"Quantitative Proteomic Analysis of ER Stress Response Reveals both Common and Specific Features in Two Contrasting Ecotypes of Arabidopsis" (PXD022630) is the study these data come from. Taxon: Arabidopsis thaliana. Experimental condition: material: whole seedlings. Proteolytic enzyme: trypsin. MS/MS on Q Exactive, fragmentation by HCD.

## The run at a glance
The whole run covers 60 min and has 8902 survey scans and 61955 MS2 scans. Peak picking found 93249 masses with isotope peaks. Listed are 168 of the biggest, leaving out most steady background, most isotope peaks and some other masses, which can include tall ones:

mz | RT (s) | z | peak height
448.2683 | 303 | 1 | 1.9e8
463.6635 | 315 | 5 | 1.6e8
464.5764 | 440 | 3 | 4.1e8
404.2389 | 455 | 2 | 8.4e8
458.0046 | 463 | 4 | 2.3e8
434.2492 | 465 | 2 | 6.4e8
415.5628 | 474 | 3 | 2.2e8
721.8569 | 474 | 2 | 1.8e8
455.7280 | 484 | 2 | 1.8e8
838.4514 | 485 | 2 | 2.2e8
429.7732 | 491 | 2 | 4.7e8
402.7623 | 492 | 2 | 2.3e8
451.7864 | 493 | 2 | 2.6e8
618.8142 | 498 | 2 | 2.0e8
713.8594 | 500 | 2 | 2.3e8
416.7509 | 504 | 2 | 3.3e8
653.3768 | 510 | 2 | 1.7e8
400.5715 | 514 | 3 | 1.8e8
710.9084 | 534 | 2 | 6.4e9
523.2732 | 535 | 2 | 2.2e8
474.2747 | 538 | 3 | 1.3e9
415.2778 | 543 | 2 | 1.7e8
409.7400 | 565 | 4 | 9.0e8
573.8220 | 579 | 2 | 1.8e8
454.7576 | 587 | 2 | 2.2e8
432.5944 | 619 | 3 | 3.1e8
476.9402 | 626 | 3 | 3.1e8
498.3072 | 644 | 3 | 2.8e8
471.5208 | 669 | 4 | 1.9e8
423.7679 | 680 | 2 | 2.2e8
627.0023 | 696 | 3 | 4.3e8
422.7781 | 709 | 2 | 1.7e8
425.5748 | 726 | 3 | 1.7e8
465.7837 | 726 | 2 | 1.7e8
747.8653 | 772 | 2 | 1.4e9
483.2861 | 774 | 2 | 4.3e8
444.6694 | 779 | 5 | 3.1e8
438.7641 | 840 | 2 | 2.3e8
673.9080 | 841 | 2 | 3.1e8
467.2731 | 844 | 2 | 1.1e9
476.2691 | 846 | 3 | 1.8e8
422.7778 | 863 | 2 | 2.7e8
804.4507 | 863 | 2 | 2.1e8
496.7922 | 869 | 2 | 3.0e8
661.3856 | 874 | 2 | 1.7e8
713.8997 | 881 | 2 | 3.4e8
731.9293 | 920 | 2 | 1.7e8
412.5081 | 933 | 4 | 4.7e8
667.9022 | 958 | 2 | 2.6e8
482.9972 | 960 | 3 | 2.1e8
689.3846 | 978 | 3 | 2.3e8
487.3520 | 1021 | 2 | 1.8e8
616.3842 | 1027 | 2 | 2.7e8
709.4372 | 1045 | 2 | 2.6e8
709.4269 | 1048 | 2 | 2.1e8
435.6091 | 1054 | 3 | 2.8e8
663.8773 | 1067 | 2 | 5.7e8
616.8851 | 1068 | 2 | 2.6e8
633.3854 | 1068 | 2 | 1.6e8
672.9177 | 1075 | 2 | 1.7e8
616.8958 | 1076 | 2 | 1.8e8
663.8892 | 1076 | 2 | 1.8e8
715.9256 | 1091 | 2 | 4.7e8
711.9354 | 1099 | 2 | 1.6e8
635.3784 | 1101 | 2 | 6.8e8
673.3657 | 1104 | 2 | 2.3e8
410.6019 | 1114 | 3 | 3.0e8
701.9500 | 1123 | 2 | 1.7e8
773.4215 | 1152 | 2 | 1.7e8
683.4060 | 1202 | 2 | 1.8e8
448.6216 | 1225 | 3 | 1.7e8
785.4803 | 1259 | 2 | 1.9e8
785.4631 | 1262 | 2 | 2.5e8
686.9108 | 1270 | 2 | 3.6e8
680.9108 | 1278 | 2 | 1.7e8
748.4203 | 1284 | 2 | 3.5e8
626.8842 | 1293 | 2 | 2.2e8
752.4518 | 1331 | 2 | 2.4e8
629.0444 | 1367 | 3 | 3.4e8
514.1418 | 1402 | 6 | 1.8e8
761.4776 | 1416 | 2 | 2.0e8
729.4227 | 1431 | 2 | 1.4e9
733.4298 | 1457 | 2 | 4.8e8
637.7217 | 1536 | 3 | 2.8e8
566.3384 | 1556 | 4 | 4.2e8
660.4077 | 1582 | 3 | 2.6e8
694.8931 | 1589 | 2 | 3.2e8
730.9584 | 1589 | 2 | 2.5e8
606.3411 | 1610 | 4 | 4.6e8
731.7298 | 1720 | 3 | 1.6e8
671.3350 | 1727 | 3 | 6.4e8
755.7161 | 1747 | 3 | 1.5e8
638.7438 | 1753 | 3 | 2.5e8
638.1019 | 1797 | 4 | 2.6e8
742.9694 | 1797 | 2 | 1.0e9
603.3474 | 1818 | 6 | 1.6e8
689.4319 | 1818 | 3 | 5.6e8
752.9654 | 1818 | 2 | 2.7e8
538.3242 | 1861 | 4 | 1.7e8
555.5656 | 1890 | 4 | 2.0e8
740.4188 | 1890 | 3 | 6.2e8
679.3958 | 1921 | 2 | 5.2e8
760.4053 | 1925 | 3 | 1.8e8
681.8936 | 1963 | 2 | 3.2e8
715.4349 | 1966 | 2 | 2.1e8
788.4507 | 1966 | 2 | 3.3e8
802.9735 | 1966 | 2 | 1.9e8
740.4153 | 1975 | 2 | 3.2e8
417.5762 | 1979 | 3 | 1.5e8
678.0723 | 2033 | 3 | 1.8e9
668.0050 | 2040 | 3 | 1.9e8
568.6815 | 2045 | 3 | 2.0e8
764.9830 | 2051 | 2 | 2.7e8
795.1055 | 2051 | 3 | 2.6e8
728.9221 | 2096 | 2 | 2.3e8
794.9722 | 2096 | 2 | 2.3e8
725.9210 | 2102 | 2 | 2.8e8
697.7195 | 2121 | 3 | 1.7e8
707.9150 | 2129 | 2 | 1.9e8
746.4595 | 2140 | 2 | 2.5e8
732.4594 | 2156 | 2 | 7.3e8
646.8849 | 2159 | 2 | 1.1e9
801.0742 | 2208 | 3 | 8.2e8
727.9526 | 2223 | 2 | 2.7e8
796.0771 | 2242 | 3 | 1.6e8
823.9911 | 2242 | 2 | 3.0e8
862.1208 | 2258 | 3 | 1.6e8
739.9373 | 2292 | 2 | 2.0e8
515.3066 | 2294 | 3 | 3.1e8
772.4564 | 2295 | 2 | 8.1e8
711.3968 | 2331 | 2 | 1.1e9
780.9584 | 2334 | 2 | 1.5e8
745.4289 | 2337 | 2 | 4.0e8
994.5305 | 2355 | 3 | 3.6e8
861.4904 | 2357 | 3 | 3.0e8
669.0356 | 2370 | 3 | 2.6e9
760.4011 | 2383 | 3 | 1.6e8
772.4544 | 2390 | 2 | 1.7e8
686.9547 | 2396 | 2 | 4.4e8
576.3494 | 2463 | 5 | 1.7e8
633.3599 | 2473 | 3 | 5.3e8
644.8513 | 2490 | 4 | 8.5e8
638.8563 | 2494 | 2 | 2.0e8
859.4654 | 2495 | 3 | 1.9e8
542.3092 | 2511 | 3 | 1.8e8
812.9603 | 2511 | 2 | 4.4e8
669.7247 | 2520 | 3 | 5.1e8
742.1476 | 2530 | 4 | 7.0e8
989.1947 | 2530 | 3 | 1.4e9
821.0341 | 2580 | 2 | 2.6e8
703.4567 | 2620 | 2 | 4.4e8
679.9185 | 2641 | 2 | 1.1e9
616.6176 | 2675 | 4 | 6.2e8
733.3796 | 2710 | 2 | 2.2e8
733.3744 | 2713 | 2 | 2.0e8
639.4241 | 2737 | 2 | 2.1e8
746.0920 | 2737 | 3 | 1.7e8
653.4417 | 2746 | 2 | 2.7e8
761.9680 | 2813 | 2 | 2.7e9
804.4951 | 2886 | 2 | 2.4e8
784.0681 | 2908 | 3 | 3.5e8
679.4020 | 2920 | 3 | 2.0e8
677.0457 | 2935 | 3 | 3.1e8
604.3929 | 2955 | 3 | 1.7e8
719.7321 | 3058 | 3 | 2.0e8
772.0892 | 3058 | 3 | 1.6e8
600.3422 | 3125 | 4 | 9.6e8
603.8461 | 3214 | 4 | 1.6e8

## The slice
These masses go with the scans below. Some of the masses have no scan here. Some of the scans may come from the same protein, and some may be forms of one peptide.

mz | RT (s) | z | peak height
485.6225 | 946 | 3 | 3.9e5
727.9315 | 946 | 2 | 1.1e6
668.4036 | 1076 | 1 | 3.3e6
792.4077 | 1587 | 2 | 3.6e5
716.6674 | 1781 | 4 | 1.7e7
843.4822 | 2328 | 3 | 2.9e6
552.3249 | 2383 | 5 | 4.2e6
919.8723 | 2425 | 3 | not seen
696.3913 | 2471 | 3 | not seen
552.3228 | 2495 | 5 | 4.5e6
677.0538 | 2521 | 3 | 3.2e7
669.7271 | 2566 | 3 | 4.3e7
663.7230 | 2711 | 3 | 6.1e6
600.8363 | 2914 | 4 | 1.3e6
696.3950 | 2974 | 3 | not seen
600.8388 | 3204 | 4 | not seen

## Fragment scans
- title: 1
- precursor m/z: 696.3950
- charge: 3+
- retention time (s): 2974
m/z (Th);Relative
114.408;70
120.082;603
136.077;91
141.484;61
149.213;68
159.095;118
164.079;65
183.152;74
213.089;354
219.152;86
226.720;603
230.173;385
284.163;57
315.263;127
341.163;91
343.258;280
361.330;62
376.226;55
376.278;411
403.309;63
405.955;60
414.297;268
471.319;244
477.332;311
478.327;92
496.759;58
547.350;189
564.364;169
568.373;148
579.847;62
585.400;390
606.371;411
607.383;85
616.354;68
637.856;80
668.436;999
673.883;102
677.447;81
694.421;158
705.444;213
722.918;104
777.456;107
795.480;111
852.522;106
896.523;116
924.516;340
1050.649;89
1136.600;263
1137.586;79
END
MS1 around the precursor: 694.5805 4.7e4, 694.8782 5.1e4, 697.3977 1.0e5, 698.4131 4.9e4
Matches:
1. [TMT6plex]-FGLFTEPDVFVETK[TMT6plex], probability 99%
From: Pentatricopeptide repeat-containing protein At1g19720 (DYW7, Q9FXH1)
Explained peaks: 120.082 immonium F, 230.173 intact tag, 376.278 y1, 477.332 y2, 547.350 b3, 606.371 y3, 607.383 y3+i, 637.856 y9-H2O²⁺, 694.421 b4, 705.444 y4, 777.456 b5-H2O, 795.480 b5, 852.522 y5, 896.523 a6, 924.516 b6, 1136.600 b8, 1137.586 b8+i

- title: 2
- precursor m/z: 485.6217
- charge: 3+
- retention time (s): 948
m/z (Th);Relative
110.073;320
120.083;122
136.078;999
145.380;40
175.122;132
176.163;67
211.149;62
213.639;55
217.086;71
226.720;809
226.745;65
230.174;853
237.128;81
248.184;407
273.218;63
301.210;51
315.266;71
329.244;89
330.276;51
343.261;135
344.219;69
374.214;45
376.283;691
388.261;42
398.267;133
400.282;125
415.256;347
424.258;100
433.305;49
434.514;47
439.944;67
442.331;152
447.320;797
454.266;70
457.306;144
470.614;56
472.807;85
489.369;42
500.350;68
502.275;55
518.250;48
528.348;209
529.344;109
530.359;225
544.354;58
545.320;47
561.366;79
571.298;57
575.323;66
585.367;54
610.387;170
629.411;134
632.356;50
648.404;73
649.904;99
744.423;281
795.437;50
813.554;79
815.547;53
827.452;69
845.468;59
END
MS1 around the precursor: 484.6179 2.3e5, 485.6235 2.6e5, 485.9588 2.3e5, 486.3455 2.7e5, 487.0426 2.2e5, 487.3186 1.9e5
Matches:
1. [TMT6plex]-NALTDTYAK[TMT6plex], probability 99%
From: Pentatricopeptide repeat-containing protein At1g19720 (DYW7, Q9FXH1)
Explained peaks: 136.078 immonium Y, 230.174 intact tag, 344.219 b1, 376.283 y1, 415.256 b2, 447.320 y2, 500.350 a3, 528.348 b3, 529.344 b3+i, 610.387 y3, 744.423 b5, 845.468 b6

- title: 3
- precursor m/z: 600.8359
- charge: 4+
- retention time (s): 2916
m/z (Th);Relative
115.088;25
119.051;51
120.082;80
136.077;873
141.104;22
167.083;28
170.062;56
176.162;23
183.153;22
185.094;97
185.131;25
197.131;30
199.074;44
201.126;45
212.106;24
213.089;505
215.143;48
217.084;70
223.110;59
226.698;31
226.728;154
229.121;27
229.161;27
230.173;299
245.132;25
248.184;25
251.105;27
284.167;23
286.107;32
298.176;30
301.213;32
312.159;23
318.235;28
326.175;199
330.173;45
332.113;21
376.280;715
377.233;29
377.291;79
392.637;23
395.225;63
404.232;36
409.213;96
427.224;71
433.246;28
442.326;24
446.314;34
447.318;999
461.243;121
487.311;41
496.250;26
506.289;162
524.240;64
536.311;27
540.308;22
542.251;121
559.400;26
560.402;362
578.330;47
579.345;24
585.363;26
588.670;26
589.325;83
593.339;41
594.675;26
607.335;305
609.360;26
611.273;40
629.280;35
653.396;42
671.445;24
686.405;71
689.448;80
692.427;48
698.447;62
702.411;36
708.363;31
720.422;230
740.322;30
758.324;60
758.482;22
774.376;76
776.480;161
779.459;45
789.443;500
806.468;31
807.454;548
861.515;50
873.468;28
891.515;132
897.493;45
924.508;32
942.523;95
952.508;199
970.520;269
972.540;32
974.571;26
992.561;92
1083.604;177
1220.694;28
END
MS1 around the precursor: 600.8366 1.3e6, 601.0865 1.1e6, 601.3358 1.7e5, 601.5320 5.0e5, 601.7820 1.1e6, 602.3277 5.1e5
Matches:
1. [TMT6plex]-FETLSYLPDLTDSELAK[TMT6plex], probability 99%
From: Ribulose bisphosphate carboxylase small subunit 1A, chloroplastic (RBCS-1A, P10795)
Explained peaks: 120.082 immonium F, 136.077 immonium Y, 185.094 internal PD-CO, 185.131 internal LA, 197.131 internal TL-H2O, 199.074 internal TD-H2O, 201.126 internal LS, 213.089 internal PD, 215.143 internal TL, 217.084 internal TD, 223.110 internal SY-CO, 229.121 internal DL, 230.173 intact tag, 251.105 internal SY, 312.159 internal DLT-H2O, 326.175 internal LPD, 330.173 internal DLT, 332.113 internal DSE, 376.280 y1, 427.224 internal PDLT, 447.318 y2, 461.243 internal SYLP, 506.289 b2, 542.251 internal PDLTD, 560.402 y3, 579.345 a3, 589.325 b3-H2O, 607.335 b3, 629.280 internal PDLTDS, 671.445 y4-H2O, 689.448 y4, 692.427 a4, 702.411 b4-H2O, 720.422 b4, 776.480 y5, 779.459 a5, 789.443 b5-H2O, 807.454 b5, 891.515 y6, 897.493 y14²⁺, 942.523 a6, 952.508 b6-H2O, 970.520 b6, 992.561 y7, 1083.604 b7

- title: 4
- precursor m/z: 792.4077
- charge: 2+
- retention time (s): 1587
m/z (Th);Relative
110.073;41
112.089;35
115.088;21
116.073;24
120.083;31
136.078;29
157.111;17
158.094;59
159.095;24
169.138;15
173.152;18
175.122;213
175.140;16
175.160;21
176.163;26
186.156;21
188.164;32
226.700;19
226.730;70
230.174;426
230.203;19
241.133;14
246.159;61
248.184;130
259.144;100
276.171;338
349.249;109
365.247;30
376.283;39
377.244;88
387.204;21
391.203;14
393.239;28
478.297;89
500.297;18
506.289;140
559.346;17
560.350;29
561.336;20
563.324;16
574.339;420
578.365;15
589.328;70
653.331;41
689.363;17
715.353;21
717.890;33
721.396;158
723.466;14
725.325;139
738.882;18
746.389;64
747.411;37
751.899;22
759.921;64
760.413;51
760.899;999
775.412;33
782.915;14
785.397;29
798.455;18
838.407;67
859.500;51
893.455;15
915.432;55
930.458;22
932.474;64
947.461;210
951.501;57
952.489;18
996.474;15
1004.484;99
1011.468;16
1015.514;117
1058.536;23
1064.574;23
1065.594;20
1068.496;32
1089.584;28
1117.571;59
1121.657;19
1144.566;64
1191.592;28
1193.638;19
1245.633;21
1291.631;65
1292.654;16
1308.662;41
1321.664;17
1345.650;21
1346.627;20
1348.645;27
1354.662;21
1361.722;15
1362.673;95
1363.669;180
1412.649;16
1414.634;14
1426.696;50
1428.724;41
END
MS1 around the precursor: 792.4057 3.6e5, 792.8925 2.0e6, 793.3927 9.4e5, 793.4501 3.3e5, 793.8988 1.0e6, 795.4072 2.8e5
Matches:
1. [TMT6plex]-YGC[Carbamidomethyl]DILLEDTR, probability 99%
From: Pentatricopeptide repeat-containing protein At1g19720 (DYW7, Q9FXH1)
Explained peaks: 112.089 immonium R-NH3, 136.078 immonium Y, 157.111 y1-H2O, 158.094 y1-NH3, 175.122 y1, 230.174 intact tag, 259.144 y2-NH3, 276.171 y2, 365.247 a1, 391.203 y3, 393.239 b1, 725.325 b4, 838.407 b5, 859.500 y7, 951.501 b6, 952.489 b6+i, 1064.574 b7, 1065.594 b7+i, 1117.571 y9-NH3, 1191.592 y10, 1193.638 b8, 1308.662 b9
Likely interfering peptide: [TMT6plex]-FEM[Oxidation]WGDGLQTR/2 at m/z 792.90, with 506.289 b2, 574.339 y5, 653.331 b3, 689.363 y6, 746.389 y7, 932.474 y8, 1011.468 b6, 1068.496 b7

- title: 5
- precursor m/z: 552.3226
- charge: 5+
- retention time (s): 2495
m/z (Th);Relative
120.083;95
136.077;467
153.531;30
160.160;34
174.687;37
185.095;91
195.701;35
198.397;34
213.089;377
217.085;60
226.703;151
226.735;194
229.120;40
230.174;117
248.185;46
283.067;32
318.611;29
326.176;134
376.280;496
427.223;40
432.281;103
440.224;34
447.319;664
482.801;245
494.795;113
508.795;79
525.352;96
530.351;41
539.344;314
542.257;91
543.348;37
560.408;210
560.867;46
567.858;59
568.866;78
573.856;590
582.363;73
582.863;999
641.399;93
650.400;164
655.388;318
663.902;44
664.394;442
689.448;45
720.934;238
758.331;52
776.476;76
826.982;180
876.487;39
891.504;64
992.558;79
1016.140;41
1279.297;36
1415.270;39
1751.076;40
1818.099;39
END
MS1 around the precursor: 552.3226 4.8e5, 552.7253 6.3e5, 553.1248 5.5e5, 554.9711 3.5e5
Against scan 3, this peptide measures about 357.26 Da heavier. Shared peaks include that scan's y1, y2, y3, y4, y5, y6 and y7.
Matches:
1. [TMT6plex]-K[TMT6plex]FETLSYLPDLTDSELAK[TMT6plex], probability 99%
From: Ribulose bisphosphate carboxylase small subunit 1A, chloroplastic (RBCS-1A, P10795)
Explained peaks: 120.083 immonium F, 136.077 immonium Y, 185.095 internal PD-CO, 213.089 internal PD, 217.085 internal TD, 229.120 internal DL, 230.174 intact tag, 326.176 internal LPD, 376.280 y1, 427.223 internal PDLT, 432.281 b3²⁺, 447.319 y2, 482.801 b4²⁺, 530.351 b5-H2O²⁺, 539.344 b5²⁺, 542.257 internal PDLTD, 560.408 y3, 573.856 b6-H2O²⁺, 582.863 b6²⁺, 655.388 b7-H2O²⁺, 664.394 b7²⁺, 689.448 y4, 720.934 b8²⁺, 776.476 y5, 826.982 b10²⁺, 891.504 y6, 992.558 y7

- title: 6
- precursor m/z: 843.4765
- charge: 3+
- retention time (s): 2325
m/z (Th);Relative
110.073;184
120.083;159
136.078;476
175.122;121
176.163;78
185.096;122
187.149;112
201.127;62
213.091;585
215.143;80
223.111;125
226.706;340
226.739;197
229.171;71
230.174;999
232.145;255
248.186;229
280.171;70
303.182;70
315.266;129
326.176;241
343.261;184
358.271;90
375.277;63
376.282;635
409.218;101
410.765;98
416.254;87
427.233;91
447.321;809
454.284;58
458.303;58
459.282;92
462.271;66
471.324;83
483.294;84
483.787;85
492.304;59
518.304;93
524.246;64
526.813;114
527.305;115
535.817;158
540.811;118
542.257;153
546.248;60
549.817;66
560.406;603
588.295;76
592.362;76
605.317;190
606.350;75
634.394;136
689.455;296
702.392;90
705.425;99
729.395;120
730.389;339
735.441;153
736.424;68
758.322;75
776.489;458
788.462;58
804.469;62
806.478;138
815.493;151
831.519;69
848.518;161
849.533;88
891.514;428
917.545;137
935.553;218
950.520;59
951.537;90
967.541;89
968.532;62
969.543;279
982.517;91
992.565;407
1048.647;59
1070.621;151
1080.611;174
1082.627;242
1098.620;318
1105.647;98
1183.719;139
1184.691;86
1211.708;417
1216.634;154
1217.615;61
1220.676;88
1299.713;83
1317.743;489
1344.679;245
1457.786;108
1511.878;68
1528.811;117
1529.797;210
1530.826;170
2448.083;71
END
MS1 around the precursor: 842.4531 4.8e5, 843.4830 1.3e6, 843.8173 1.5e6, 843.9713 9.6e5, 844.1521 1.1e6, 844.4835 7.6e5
Relative to scan 5, this peptide measures about 229.17 Da lighter. The peaks in common include that scan's y1, y2, y3, y4, y5, y6 and y7. Moved by the same mass, divided by the ion's charge: that scan's b7²⁺ to 549.817, b8²⁺ to 606.350.
Matches:
1. K[TMT6plex]FETLSYLPDLTDSELAK[TMT6plex], probability 95%
From: Ribulose bisphosphate carboxylase small subunit 1A, chloroplastic (RBCS-1A, P10795)
Explained peaks: 120.083 immonium F, 136.078 immonium Y, 185.096 internal PD-CO, 187.149 internal TL-CO, 201.127 internal LS, 213.091 internal PD, 215.143 internal TL, 230.174 intact tag, 326.176 internal LPD, 358.271 y1-H2O, 376.282 y1, 416.254 b5-NH3²⁺, 427.233 internal PDLT, 447.321 y2, 459.282 b6-H2O²⁺, 540.811 b7-H2O²⁺, 542.257 internal PDLTD, 549.817 b7²⁺, 560.406 y3, 606.350 b8²⁺, 634.394 b3, 689.455 y4, 735.441 b4, 776.489 y5, 848.518 b5, 849.533 b5+i, 891.514 y6, 917.545 b6-H2O, 935.553 b6, 992.565 y7, 1070.621 a7, 1080.611 b7-H2O, 1098.620 b7, 1105.647 y8, 1183.719 a8, 1211.708 b8, 1220.676 y9, 1299.713 y10-H2O, 1317.743 y10

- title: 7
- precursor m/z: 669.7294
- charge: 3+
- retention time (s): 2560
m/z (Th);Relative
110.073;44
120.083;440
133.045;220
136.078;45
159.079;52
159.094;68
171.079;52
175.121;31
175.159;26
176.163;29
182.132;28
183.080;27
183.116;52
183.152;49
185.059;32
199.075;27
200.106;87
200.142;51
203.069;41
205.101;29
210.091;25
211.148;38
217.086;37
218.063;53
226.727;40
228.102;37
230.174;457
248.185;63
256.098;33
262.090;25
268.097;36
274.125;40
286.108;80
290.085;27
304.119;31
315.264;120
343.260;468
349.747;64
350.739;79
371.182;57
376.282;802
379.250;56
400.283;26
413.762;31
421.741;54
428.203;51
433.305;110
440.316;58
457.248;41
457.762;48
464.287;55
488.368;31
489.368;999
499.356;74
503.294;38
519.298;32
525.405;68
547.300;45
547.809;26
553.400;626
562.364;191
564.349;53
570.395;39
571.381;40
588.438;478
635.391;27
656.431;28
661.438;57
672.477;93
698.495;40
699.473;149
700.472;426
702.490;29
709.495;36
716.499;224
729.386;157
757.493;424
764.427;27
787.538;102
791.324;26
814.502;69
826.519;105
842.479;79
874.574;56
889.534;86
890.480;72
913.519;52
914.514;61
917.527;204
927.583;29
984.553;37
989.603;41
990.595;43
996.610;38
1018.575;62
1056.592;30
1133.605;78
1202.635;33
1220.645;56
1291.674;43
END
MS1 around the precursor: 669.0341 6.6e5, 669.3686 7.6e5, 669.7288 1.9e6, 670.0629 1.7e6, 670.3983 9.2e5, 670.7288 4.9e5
Matches:
1. [TMT6plex]-LPLFGC[Carbamidomethyl]TDSAQVLK[TMT6plex], probability 99%
From: Ribulose bisphosphate carboxylase small subunit 1A, chloroplastic (RBCS-1A, P10795) (or a close relative)
Explained peaks: 120.083 immonium F, 133.045 immonium C(cam), 159.079 internal SA, 183.152 internal PL-CO, 185.059 internal DS-H2O, 199.075 internal TD-H2O, 200.106 internal AQ, 203.069 internal DS, 205.101 internal FG, 211.148 internal PL, 217.086 internal TD, 218.063 internal GC[Carbamidomethyl], 230.174 intact tag, 262.090 internal C[Carbamidomethyl]T, 286.108 internal TDS-H2O, 304.119 internal TDS, 315.264 a1, 343.260 b1, 376.282 y1, 440.316 b2, 489.368 y2, 525.405 a3, 553.400 b3, 588.438 y3, 672.477 a4, 698.495 y4-H2O, 699.473 y4-NH3, 700.472 b4, 716.499 y4, 757.493 b5, 787.538 y5, 874.574 y6, 889.534 a6, 917.527 b6, 989.603 y7, 990.595 y7+i, 1018.575 b7, 1133.605 b8, 1202.635 b9-H2O, 1220.645 b9, 1291.674 b10

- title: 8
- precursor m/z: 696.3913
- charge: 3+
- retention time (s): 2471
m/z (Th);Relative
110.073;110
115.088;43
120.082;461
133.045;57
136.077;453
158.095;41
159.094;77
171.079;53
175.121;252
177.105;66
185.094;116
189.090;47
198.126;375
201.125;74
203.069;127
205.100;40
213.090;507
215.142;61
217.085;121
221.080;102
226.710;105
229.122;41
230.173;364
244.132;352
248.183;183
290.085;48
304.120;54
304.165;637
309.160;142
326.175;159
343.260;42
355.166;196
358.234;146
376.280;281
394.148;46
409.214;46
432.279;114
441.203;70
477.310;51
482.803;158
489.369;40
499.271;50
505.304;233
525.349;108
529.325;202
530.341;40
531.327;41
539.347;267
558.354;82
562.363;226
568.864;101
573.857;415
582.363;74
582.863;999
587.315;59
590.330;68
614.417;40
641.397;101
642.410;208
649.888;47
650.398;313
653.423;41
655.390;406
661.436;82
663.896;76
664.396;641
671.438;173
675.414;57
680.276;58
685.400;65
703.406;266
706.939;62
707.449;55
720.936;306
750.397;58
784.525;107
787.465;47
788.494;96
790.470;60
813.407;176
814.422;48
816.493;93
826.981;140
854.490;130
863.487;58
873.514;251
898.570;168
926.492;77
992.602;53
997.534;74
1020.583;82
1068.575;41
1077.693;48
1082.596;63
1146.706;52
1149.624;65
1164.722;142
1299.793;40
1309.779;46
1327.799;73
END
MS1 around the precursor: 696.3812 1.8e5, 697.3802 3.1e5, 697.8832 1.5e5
Against scan 5, this peptide measures about 670.42 Da lighter. Recurring here: scan 5's b3²⁺, b4²⁺, b5²⁺, b6²⁺, b7²⁺, b8²⁺ and b10²⁺. Shifted by that mass: that scan's y6 to 221.080 (y2 here).
Matches:
1. [TMT6plex]-K[TMT6plex]FETLSYLPDLTDS, probability 99%
From: Ribulose bisphosphate carboxylase small subunit 1A, chloroplastic (RBCS-1A, P10795)
Explained peaks: 120.082 immonium F, 136.077 immonium Y, 203.069 y2-H2O, 221.080 y2, 230.173 intact tag, 304.120 y3-H2O, 326.175 internal LPD, 432.279 b3²⁺, 482.803 b4²⁺, 530.341 b5-H2O²⁺, 539.347 b5²⁺, 573.857 b6-H2O²⁺, 582.863 b6²⁺, 655.390 b7-H2O²⁺, 664.396 b7²⁺, 720.936 b8²⁺, 826.981 b10²⁺, 1077.693 b5, 1146.706 b6-H2O, 1164.722 b6, 1309.779 b7-H2O

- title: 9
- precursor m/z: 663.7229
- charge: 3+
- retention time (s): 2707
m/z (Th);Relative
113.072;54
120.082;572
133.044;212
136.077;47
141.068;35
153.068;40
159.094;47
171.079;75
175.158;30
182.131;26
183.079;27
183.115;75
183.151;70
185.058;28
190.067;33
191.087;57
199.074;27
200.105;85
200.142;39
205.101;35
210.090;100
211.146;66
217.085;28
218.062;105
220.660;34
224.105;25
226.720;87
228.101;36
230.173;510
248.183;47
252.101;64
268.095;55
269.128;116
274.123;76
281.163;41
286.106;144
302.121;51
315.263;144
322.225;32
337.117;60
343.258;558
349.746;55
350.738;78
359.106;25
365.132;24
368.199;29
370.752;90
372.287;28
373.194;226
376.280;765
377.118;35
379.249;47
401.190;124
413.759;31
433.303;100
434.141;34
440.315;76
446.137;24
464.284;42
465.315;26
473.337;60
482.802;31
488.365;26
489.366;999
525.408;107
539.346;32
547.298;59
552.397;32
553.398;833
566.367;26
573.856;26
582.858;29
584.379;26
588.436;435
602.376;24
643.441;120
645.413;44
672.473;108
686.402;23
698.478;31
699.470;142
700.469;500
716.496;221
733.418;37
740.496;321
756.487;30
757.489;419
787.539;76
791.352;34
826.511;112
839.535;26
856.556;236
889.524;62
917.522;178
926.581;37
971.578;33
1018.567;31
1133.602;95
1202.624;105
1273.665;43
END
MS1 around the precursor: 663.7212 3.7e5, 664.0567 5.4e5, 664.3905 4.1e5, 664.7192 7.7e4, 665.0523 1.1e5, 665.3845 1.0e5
Compared with scan 7, the neutral mass is about 18.02 Da lighter. Shared peaks include that scan's b6, b7, b8, y1, y2, y3, y4 and y5. Shifted by that mass: that scan's b9 to 1202.624, b10 to 1273.665, y6 to 856.556, y7 to 971.578.
Matches:
1. [TMT6plex]-LPLFGC[Carbamidomethyl]TDS[Dehydrated]AQVLK[TMT6plex], probability 90%
From: Ribulose bisphosphate carboxylase small subunit 1A, chloroplastic (RBCS-1A, P10795) (or a close relative)
Explained peaks: 113.072 internal S[Dehydrated]A-CO, 120.082 immonium F, 133.044 immonium C(cam), 141.068 internal S[Dehydrated]A, 183.151 internal PL-CO, 185.058 internal DS[Dehydrated], 190.067 internal GC[Carbamidomethyl]-CO, 199.074 internal TD-H2O, 200.105 internal AQ, 205.101 internal FG, 211.146 internal PL, 217.085 internal TD, 218.062 internal GC[Carbamidomethyl], 230.173 intact tag, 268.095 internal TDS[Dehydrated]-H2O, 269.128 internal S[Dehydrated]AQ, 286.106 internal TDS[Dehydrated], 315.263 a1, 343.258 b1, 359.106 internal C[Carbamidomethyl]TD-H2O, 365.132 internal FGC[Carbamidomethyl], 368.199 internal S[Dehydrated]AQV, 376.280 y1, 377.118 internal C[Carbamidomethyl]TD, 434.141 internal GC[Carbamidomethyl]TD, 440.315 b2, 446.137 internal C[Carbamidomethyl]TDS[Dehydrated], 489.366 y2, 525.408 a3, 553.398 b3, 588.436 y3, 672.473 a4, 698.478 y4-H2O, 699.470 y4-NH3, 700.469 b4, 716.496 y4, 757.489 b5, 787.539 y5, 839.535 y6-NH3, 856.556 y6, 889.524 a6, 917.522 b6, 971.578 y7, 1018.567 b7, 1133.602 b8, 1202.624 b9, 1273.665 b10

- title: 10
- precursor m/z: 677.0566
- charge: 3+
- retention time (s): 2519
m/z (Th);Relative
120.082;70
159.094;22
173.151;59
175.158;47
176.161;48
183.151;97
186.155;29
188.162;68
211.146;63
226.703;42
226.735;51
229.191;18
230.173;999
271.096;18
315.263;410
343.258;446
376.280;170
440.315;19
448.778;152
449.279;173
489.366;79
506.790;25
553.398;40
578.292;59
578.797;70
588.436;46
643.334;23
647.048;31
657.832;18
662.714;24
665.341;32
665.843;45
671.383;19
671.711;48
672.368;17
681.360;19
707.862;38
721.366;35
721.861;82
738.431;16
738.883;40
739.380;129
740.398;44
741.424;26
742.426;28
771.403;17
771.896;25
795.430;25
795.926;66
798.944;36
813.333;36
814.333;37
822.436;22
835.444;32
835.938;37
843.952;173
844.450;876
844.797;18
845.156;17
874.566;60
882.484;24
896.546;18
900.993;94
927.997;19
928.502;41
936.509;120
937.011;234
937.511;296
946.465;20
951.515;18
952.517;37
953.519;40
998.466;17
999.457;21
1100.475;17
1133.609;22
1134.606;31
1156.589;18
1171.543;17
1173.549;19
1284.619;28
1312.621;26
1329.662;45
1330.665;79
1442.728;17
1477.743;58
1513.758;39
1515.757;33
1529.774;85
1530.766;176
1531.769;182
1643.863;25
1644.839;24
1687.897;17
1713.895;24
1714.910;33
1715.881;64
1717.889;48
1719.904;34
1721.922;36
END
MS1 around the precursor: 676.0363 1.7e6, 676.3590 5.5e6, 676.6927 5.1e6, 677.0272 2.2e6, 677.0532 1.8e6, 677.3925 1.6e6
Matches: not identified

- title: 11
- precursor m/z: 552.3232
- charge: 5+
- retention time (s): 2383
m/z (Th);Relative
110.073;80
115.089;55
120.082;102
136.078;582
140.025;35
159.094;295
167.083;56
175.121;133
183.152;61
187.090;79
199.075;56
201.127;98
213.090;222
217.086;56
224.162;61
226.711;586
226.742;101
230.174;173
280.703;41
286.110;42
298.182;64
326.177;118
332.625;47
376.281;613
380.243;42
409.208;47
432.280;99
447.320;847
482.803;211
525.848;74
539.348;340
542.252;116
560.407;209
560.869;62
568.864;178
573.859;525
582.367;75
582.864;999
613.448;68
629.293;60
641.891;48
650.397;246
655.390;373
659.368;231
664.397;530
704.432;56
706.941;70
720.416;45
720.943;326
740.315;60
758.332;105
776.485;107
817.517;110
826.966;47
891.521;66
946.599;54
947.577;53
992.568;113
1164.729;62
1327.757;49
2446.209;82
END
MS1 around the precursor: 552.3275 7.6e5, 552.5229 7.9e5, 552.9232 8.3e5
Same precursor as scan 5, but 2 min earlier. Recurring here: that scan's b8²⁺, b10²⁺, y1, y2, y3, y5, y6 and y7.
Matches:
1. [TMT6plex]-K[TMT6plex]FETLSYLPDLTDSELAK[TMT6plex], probability 99%
From: Ribulose bisphosphate carboxylase small subunit 1A, chloroplastic (RBCS-1A, P10795)
Explained peaks: 120.082 immonium F, 136.078 immonium Y, 199.075 internal TD-H2O, 201.127 internal LS, 213.090 internal PD, 217.086 internal TD, 224.162 y2²⁺, 230.174 intact tag, 280.703 y3²⁺, 326.177 internal LPD, 376.281 y1, 432.280 b3²⁺, 447.320 y2, 482.803 b4²⁺, 539.348 b5²⁺, 542.252 internal PDLTD, 560.407 y3, 573.859 b6-H2O²⁺, 582.864 b6²⁺, 629.293 internal PDLTDS, 655.390 b7-H2O²⁺, 659.368 y10²⁺, 664.397 b7²⁺, 720.943 b8²⁺, 776.485 y5, 826.966 b10²⁺, 891.521 y6, 946.599 b4-H2O, 947.577 b4-NH3, 992.568 y7, 1164.729 b6

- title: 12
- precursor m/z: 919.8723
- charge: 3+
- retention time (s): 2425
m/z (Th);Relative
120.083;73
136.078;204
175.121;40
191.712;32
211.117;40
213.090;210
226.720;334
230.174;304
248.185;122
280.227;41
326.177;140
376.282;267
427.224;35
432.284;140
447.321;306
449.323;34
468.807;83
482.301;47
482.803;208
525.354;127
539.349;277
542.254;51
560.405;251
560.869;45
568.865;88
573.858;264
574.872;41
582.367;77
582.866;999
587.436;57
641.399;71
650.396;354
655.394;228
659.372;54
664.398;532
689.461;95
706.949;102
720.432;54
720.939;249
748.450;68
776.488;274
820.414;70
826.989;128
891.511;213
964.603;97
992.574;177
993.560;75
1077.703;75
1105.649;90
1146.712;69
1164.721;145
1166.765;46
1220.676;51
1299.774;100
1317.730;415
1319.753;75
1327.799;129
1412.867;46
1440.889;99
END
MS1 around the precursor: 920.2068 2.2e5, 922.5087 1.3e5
The same neutral mass as scan 11, in a different charge state. Shared peaks include that scan's b8²⁺, y1, y2, y3, y5, y6, y7 and y10²⁺.
Matches:
1. [TMT6plex]-K[TMT6plex]FETLSYLPDLTDSELAK[TMT6plex], probability 99%
From: Ribulose bisphosphate carboxylase small subunit 1A, chloroplastic (RBCS-1A, P10795)
Explained peaks: 120.083 immonium F, 136.078 immonium Y, 213.090 internal PD, 230.174 intact tag, 326.177 internal LPD, 376.282 y1, 427.224 internal PDLT, 432.284 b3²⁺, 447.321 y2, 482.803 b4²⁺, 539.349 b5²⁺, 542.254 internal PDLTD, 560.405 y3, 573.858 b6-H2O²⁺, 582.866 b6²⁺, 587.436 b1, 655.394 b7-H2O²⁺, 659.372 y10²⁺, 664.398 b7²⁺, 689.461 y4, 720.939 b8²⁺, 776.488 y5, 826.989 b10²⁺, 891.511 y6, 964.603 b4, 992.574 y7, 1077.703 b5, 1105.649 y8, 1146.712 b6-H2O, 1164.721 b6, 1220.676 y9, 1317.730 y10, 1327.799 b7, 1412.867 a8, 1440.889 b8

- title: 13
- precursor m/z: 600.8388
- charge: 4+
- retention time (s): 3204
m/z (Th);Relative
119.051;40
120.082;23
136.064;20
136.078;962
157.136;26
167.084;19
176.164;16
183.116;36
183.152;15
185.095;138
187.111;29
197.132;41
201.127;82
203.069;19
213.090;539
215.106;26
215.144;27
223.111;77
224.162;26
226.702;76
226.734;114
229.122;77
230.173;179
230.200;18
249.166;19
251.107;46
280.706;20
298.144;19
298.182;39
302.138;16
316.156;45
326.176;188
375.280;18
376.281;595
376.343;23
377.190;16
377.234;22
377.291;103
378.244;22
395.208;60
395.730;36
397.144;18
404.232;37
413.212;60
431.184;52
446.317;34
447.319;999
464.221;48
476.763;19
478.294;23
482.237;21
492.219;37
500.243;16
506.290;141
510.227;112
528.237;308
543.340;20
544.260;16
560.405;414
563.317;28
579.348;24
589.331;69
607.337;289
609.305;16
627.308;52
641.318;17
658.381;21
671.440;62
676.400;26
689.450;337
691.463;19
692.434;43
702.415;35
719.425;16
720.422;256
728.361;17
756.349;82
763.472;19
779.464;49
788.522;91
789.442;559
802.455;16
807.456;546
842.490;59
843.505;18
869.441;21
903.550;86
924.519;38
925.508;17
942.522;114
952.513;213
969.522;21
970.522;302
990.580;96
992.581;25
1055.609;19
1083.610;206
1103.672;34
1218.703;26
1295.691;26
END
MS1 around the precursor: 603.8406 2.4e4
Same precursor as scan 3, but 5 min later. Recurring here: scan 3's b4, b5, b6, b7, y1, y2, y3 and y4.
Matches:
1. [TMT6plex]-FETLSYLPDLTDSELAK[TMT6plex], probability 99%
From: Ribulose bisphosphate carboxylase small subunit 1A, chloroplastic (RBCS-1A, P10795)
Explained peaks: 120.082 immonium F, 136.078 immonium Y, 183.116 internal LS-H2O, 185.095 internal PD-CO, 197.132 internal TL-H2O, 201.127 internal LS, 203.069 internal DS, 213.090 internal PD, 215.144 internal TL, 223.111 internal SY-CO, 224.162 y2²⁺, 229.122 internal DL, 230.173 intact tag, 251.107 internal SY, 280.706 y3²⁺, 326.176 internal LPD, 376.281 y1, 447.319 y2, 478.294 a2, 506.290 b2, 560.405 y3, 579.348 a3, 589.331 b3-H2O, 607.337 b3, 671.440 y4-H2O, 689.450 y4, 692.434 a4, 702.415 b4-H2O, 720.422 b4, 779.464 a5, 789.442 b5-H2O, 807.456 b5, 942.522 a6, 952.513 b6-H2O, 970.522 b6, 1055.609 a7, 1083.610 b7, 1295.691 b9

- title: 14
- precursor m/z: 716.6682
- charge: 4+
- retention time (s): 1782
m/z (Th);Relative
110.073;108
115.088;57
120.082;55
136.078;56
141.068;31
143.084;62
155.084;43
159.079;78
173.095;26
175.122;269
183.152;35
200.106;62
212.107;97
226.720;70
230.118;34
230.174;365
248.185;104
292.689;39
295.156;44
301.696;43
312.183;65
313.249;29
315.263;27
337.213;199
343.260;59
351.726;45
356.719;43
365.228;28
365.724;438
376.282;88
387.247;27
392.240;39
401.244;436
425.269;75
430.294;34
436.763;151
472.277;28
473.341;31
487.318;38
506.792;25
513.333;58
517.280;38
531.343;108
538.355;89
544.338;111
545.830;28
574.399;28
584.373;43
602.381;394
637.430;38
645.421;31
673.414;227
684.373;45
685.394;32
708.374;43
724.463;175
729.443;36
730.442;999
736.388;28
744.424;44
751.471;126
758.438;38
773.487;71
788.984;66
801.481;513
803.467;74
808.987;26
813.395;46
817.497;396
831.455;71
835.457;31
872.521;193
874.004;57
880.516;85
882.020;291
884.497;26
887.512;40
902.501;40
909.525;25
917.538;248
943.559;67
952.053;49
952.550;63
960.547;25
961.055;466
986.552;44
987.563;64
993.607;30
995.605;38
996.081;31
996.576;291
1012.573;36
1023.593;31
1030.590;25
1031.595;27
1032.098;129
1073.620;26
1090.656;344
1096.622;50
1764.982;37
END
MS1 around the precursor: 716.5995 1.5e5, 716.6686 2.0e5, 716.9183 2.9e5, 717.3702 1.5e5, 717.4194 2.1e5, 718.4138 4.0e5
Matches:
1. [TMT6plex]-LSTAAGAAASAEGEK[TMT6plex]PLENVILHR, probability 99%
From: hypothetical protein (AT9943_LOCUS7035, A0A7G2E9Y2)
Explained peaks: 110.073 immonium H, 115.088 internal AA-CO, 141.068 internal AS-H2O, 143.084 internal AA, 155.084 internal TA-H2O, 159.079 internal AS, 173.095 internal TA, 175.122 y1, 200.106 internal AAG, 212.107 internal AAS-H2O, 230.118 internal AAS, 230.174 intact tag, 295.156 y2-NH3, 312.183 y2, 315.263 a1, 343.260 b1, 425.269 y3, 430.294 b2, 487.318 internal EK[TMT6plex], 513.333 b3-H2O, 531.343 b3, 538.355 y4, 544.338 internal GEK[TMT6plex], 545.830 y9²⁺, 584.373 b4-H2O, 602.381 b4, 637.430 y5, 645.421 a5, 673.414 b5, 724.463 y10²⁺, 730.442 b6, 751.471 y6, 773.487 a7, 788.984 y11²⁺, 801.481 b7, 808.987 y12-NH3²⁺, 817.497 y12²⁺, 872.521 b8, 880.516 y7, 882.020 y13²⁺, 887.512 b15²⁺, 917.538 y14²⁺, 943.559 b9, 952.053 y15-H2O²⁺, 952.550 y15-NH3²⁺, 961.055 y15²⁺, 987.563 y16-H2O²⁺, 993.607 y8, 996.576 y16²⁺, 1012.573 b10-H2O, 1030.590 b10, 1031.595 b10+i, 1032.098 y17²⁺, 1073.620 y9-NH3, 1090.656 y9

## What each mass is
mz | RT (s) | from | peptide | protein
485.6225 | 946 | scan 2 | [TMT6plex]-NALTDTYAK[TMT6plex] | DYW7
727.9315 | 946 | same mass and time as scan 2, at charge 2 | [TMT6plex]-NALTDTYAK[TMT6plex] | DYW7
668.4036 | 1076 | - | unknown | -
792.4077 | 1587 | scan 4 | [TMT6plex]-YGC[Carbamidomethyl]DILLEDTR | DYW7
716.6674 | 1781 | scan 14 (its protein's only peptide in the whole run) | [TMT6plex]-LSTAAGAAASAEGEK[TMT6plex]PLENVILHR | hypothetical protein (A0A7G2E9Y2) (rests on one peptide)
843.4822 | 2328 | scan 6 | K[TMT6plex]FETLSYLPDLTDSELAK[TMT6plex] | RBCS-1A
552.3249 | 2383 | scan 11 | [TMT6plex]-K[TMT6plex]FETLSYLPDLTDSELAK[TMT6plex] | RBCS-1A
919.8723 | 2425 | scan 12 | [TMT6plex]-K[TMT6plex]FETLSYLPDLTDSELAK[TMT6plex] | RBCS-1A
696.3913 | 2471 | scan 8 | [TMT6plex]-K[TMT6plex]FETLSYLPDLTDS | RBCS-1A
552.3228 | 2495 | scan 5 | [TMT6plex]-K[TMT6plex]FETLSYLPDLTDSELAK[TMT6plex] | RBCS-1A
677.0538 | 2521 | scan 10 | unknown | -
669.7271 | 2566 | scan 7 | [TMT6plex]-LPLFGC[Carbamidomethyl]TDSAQVLK[TMT6plex] | RBCS-1A (or a close relative)
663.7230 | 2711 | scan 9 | [TMT6plex]-LPLFGC[Carbamidomethyl]TDS[Dehydrated]AQVLK[TMT6plex] | RBCS-1A (or a close relative)
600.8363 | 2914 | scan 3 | [TMT6plex]-FETLSYLPDLTDSELAK[TMT6plex] | RBCS-1A
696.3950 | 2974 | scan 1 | [TMT6plex]-FGLFTEPDVFVETK[TMT6plex] | DYW7
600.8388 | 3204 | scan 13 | [TMT6plex]-FETLSYLPDLTDSELAK[TMT6plex] | RBCS-1A

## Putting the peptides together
- Scans 1, 2 and 4: 3 peptides of Pentatricopeptide repeat-containing protein At1g19720 (DYW7, Q9FXH1). These scans cover residues 107-120, 563-571 and 868-878 of its 894 residues.
- Scans 3, 5, 6, 7, 8, 9, 11, 12 and 13: 4 peptides of Ribulose bisphosphate carboxylase small subunit 1A, chloroplastic (RBCS-1A, P10795). These scans cover residues 66-83 and 127-140 of its 180 residues. 1 of the peptides could also come from a close relative.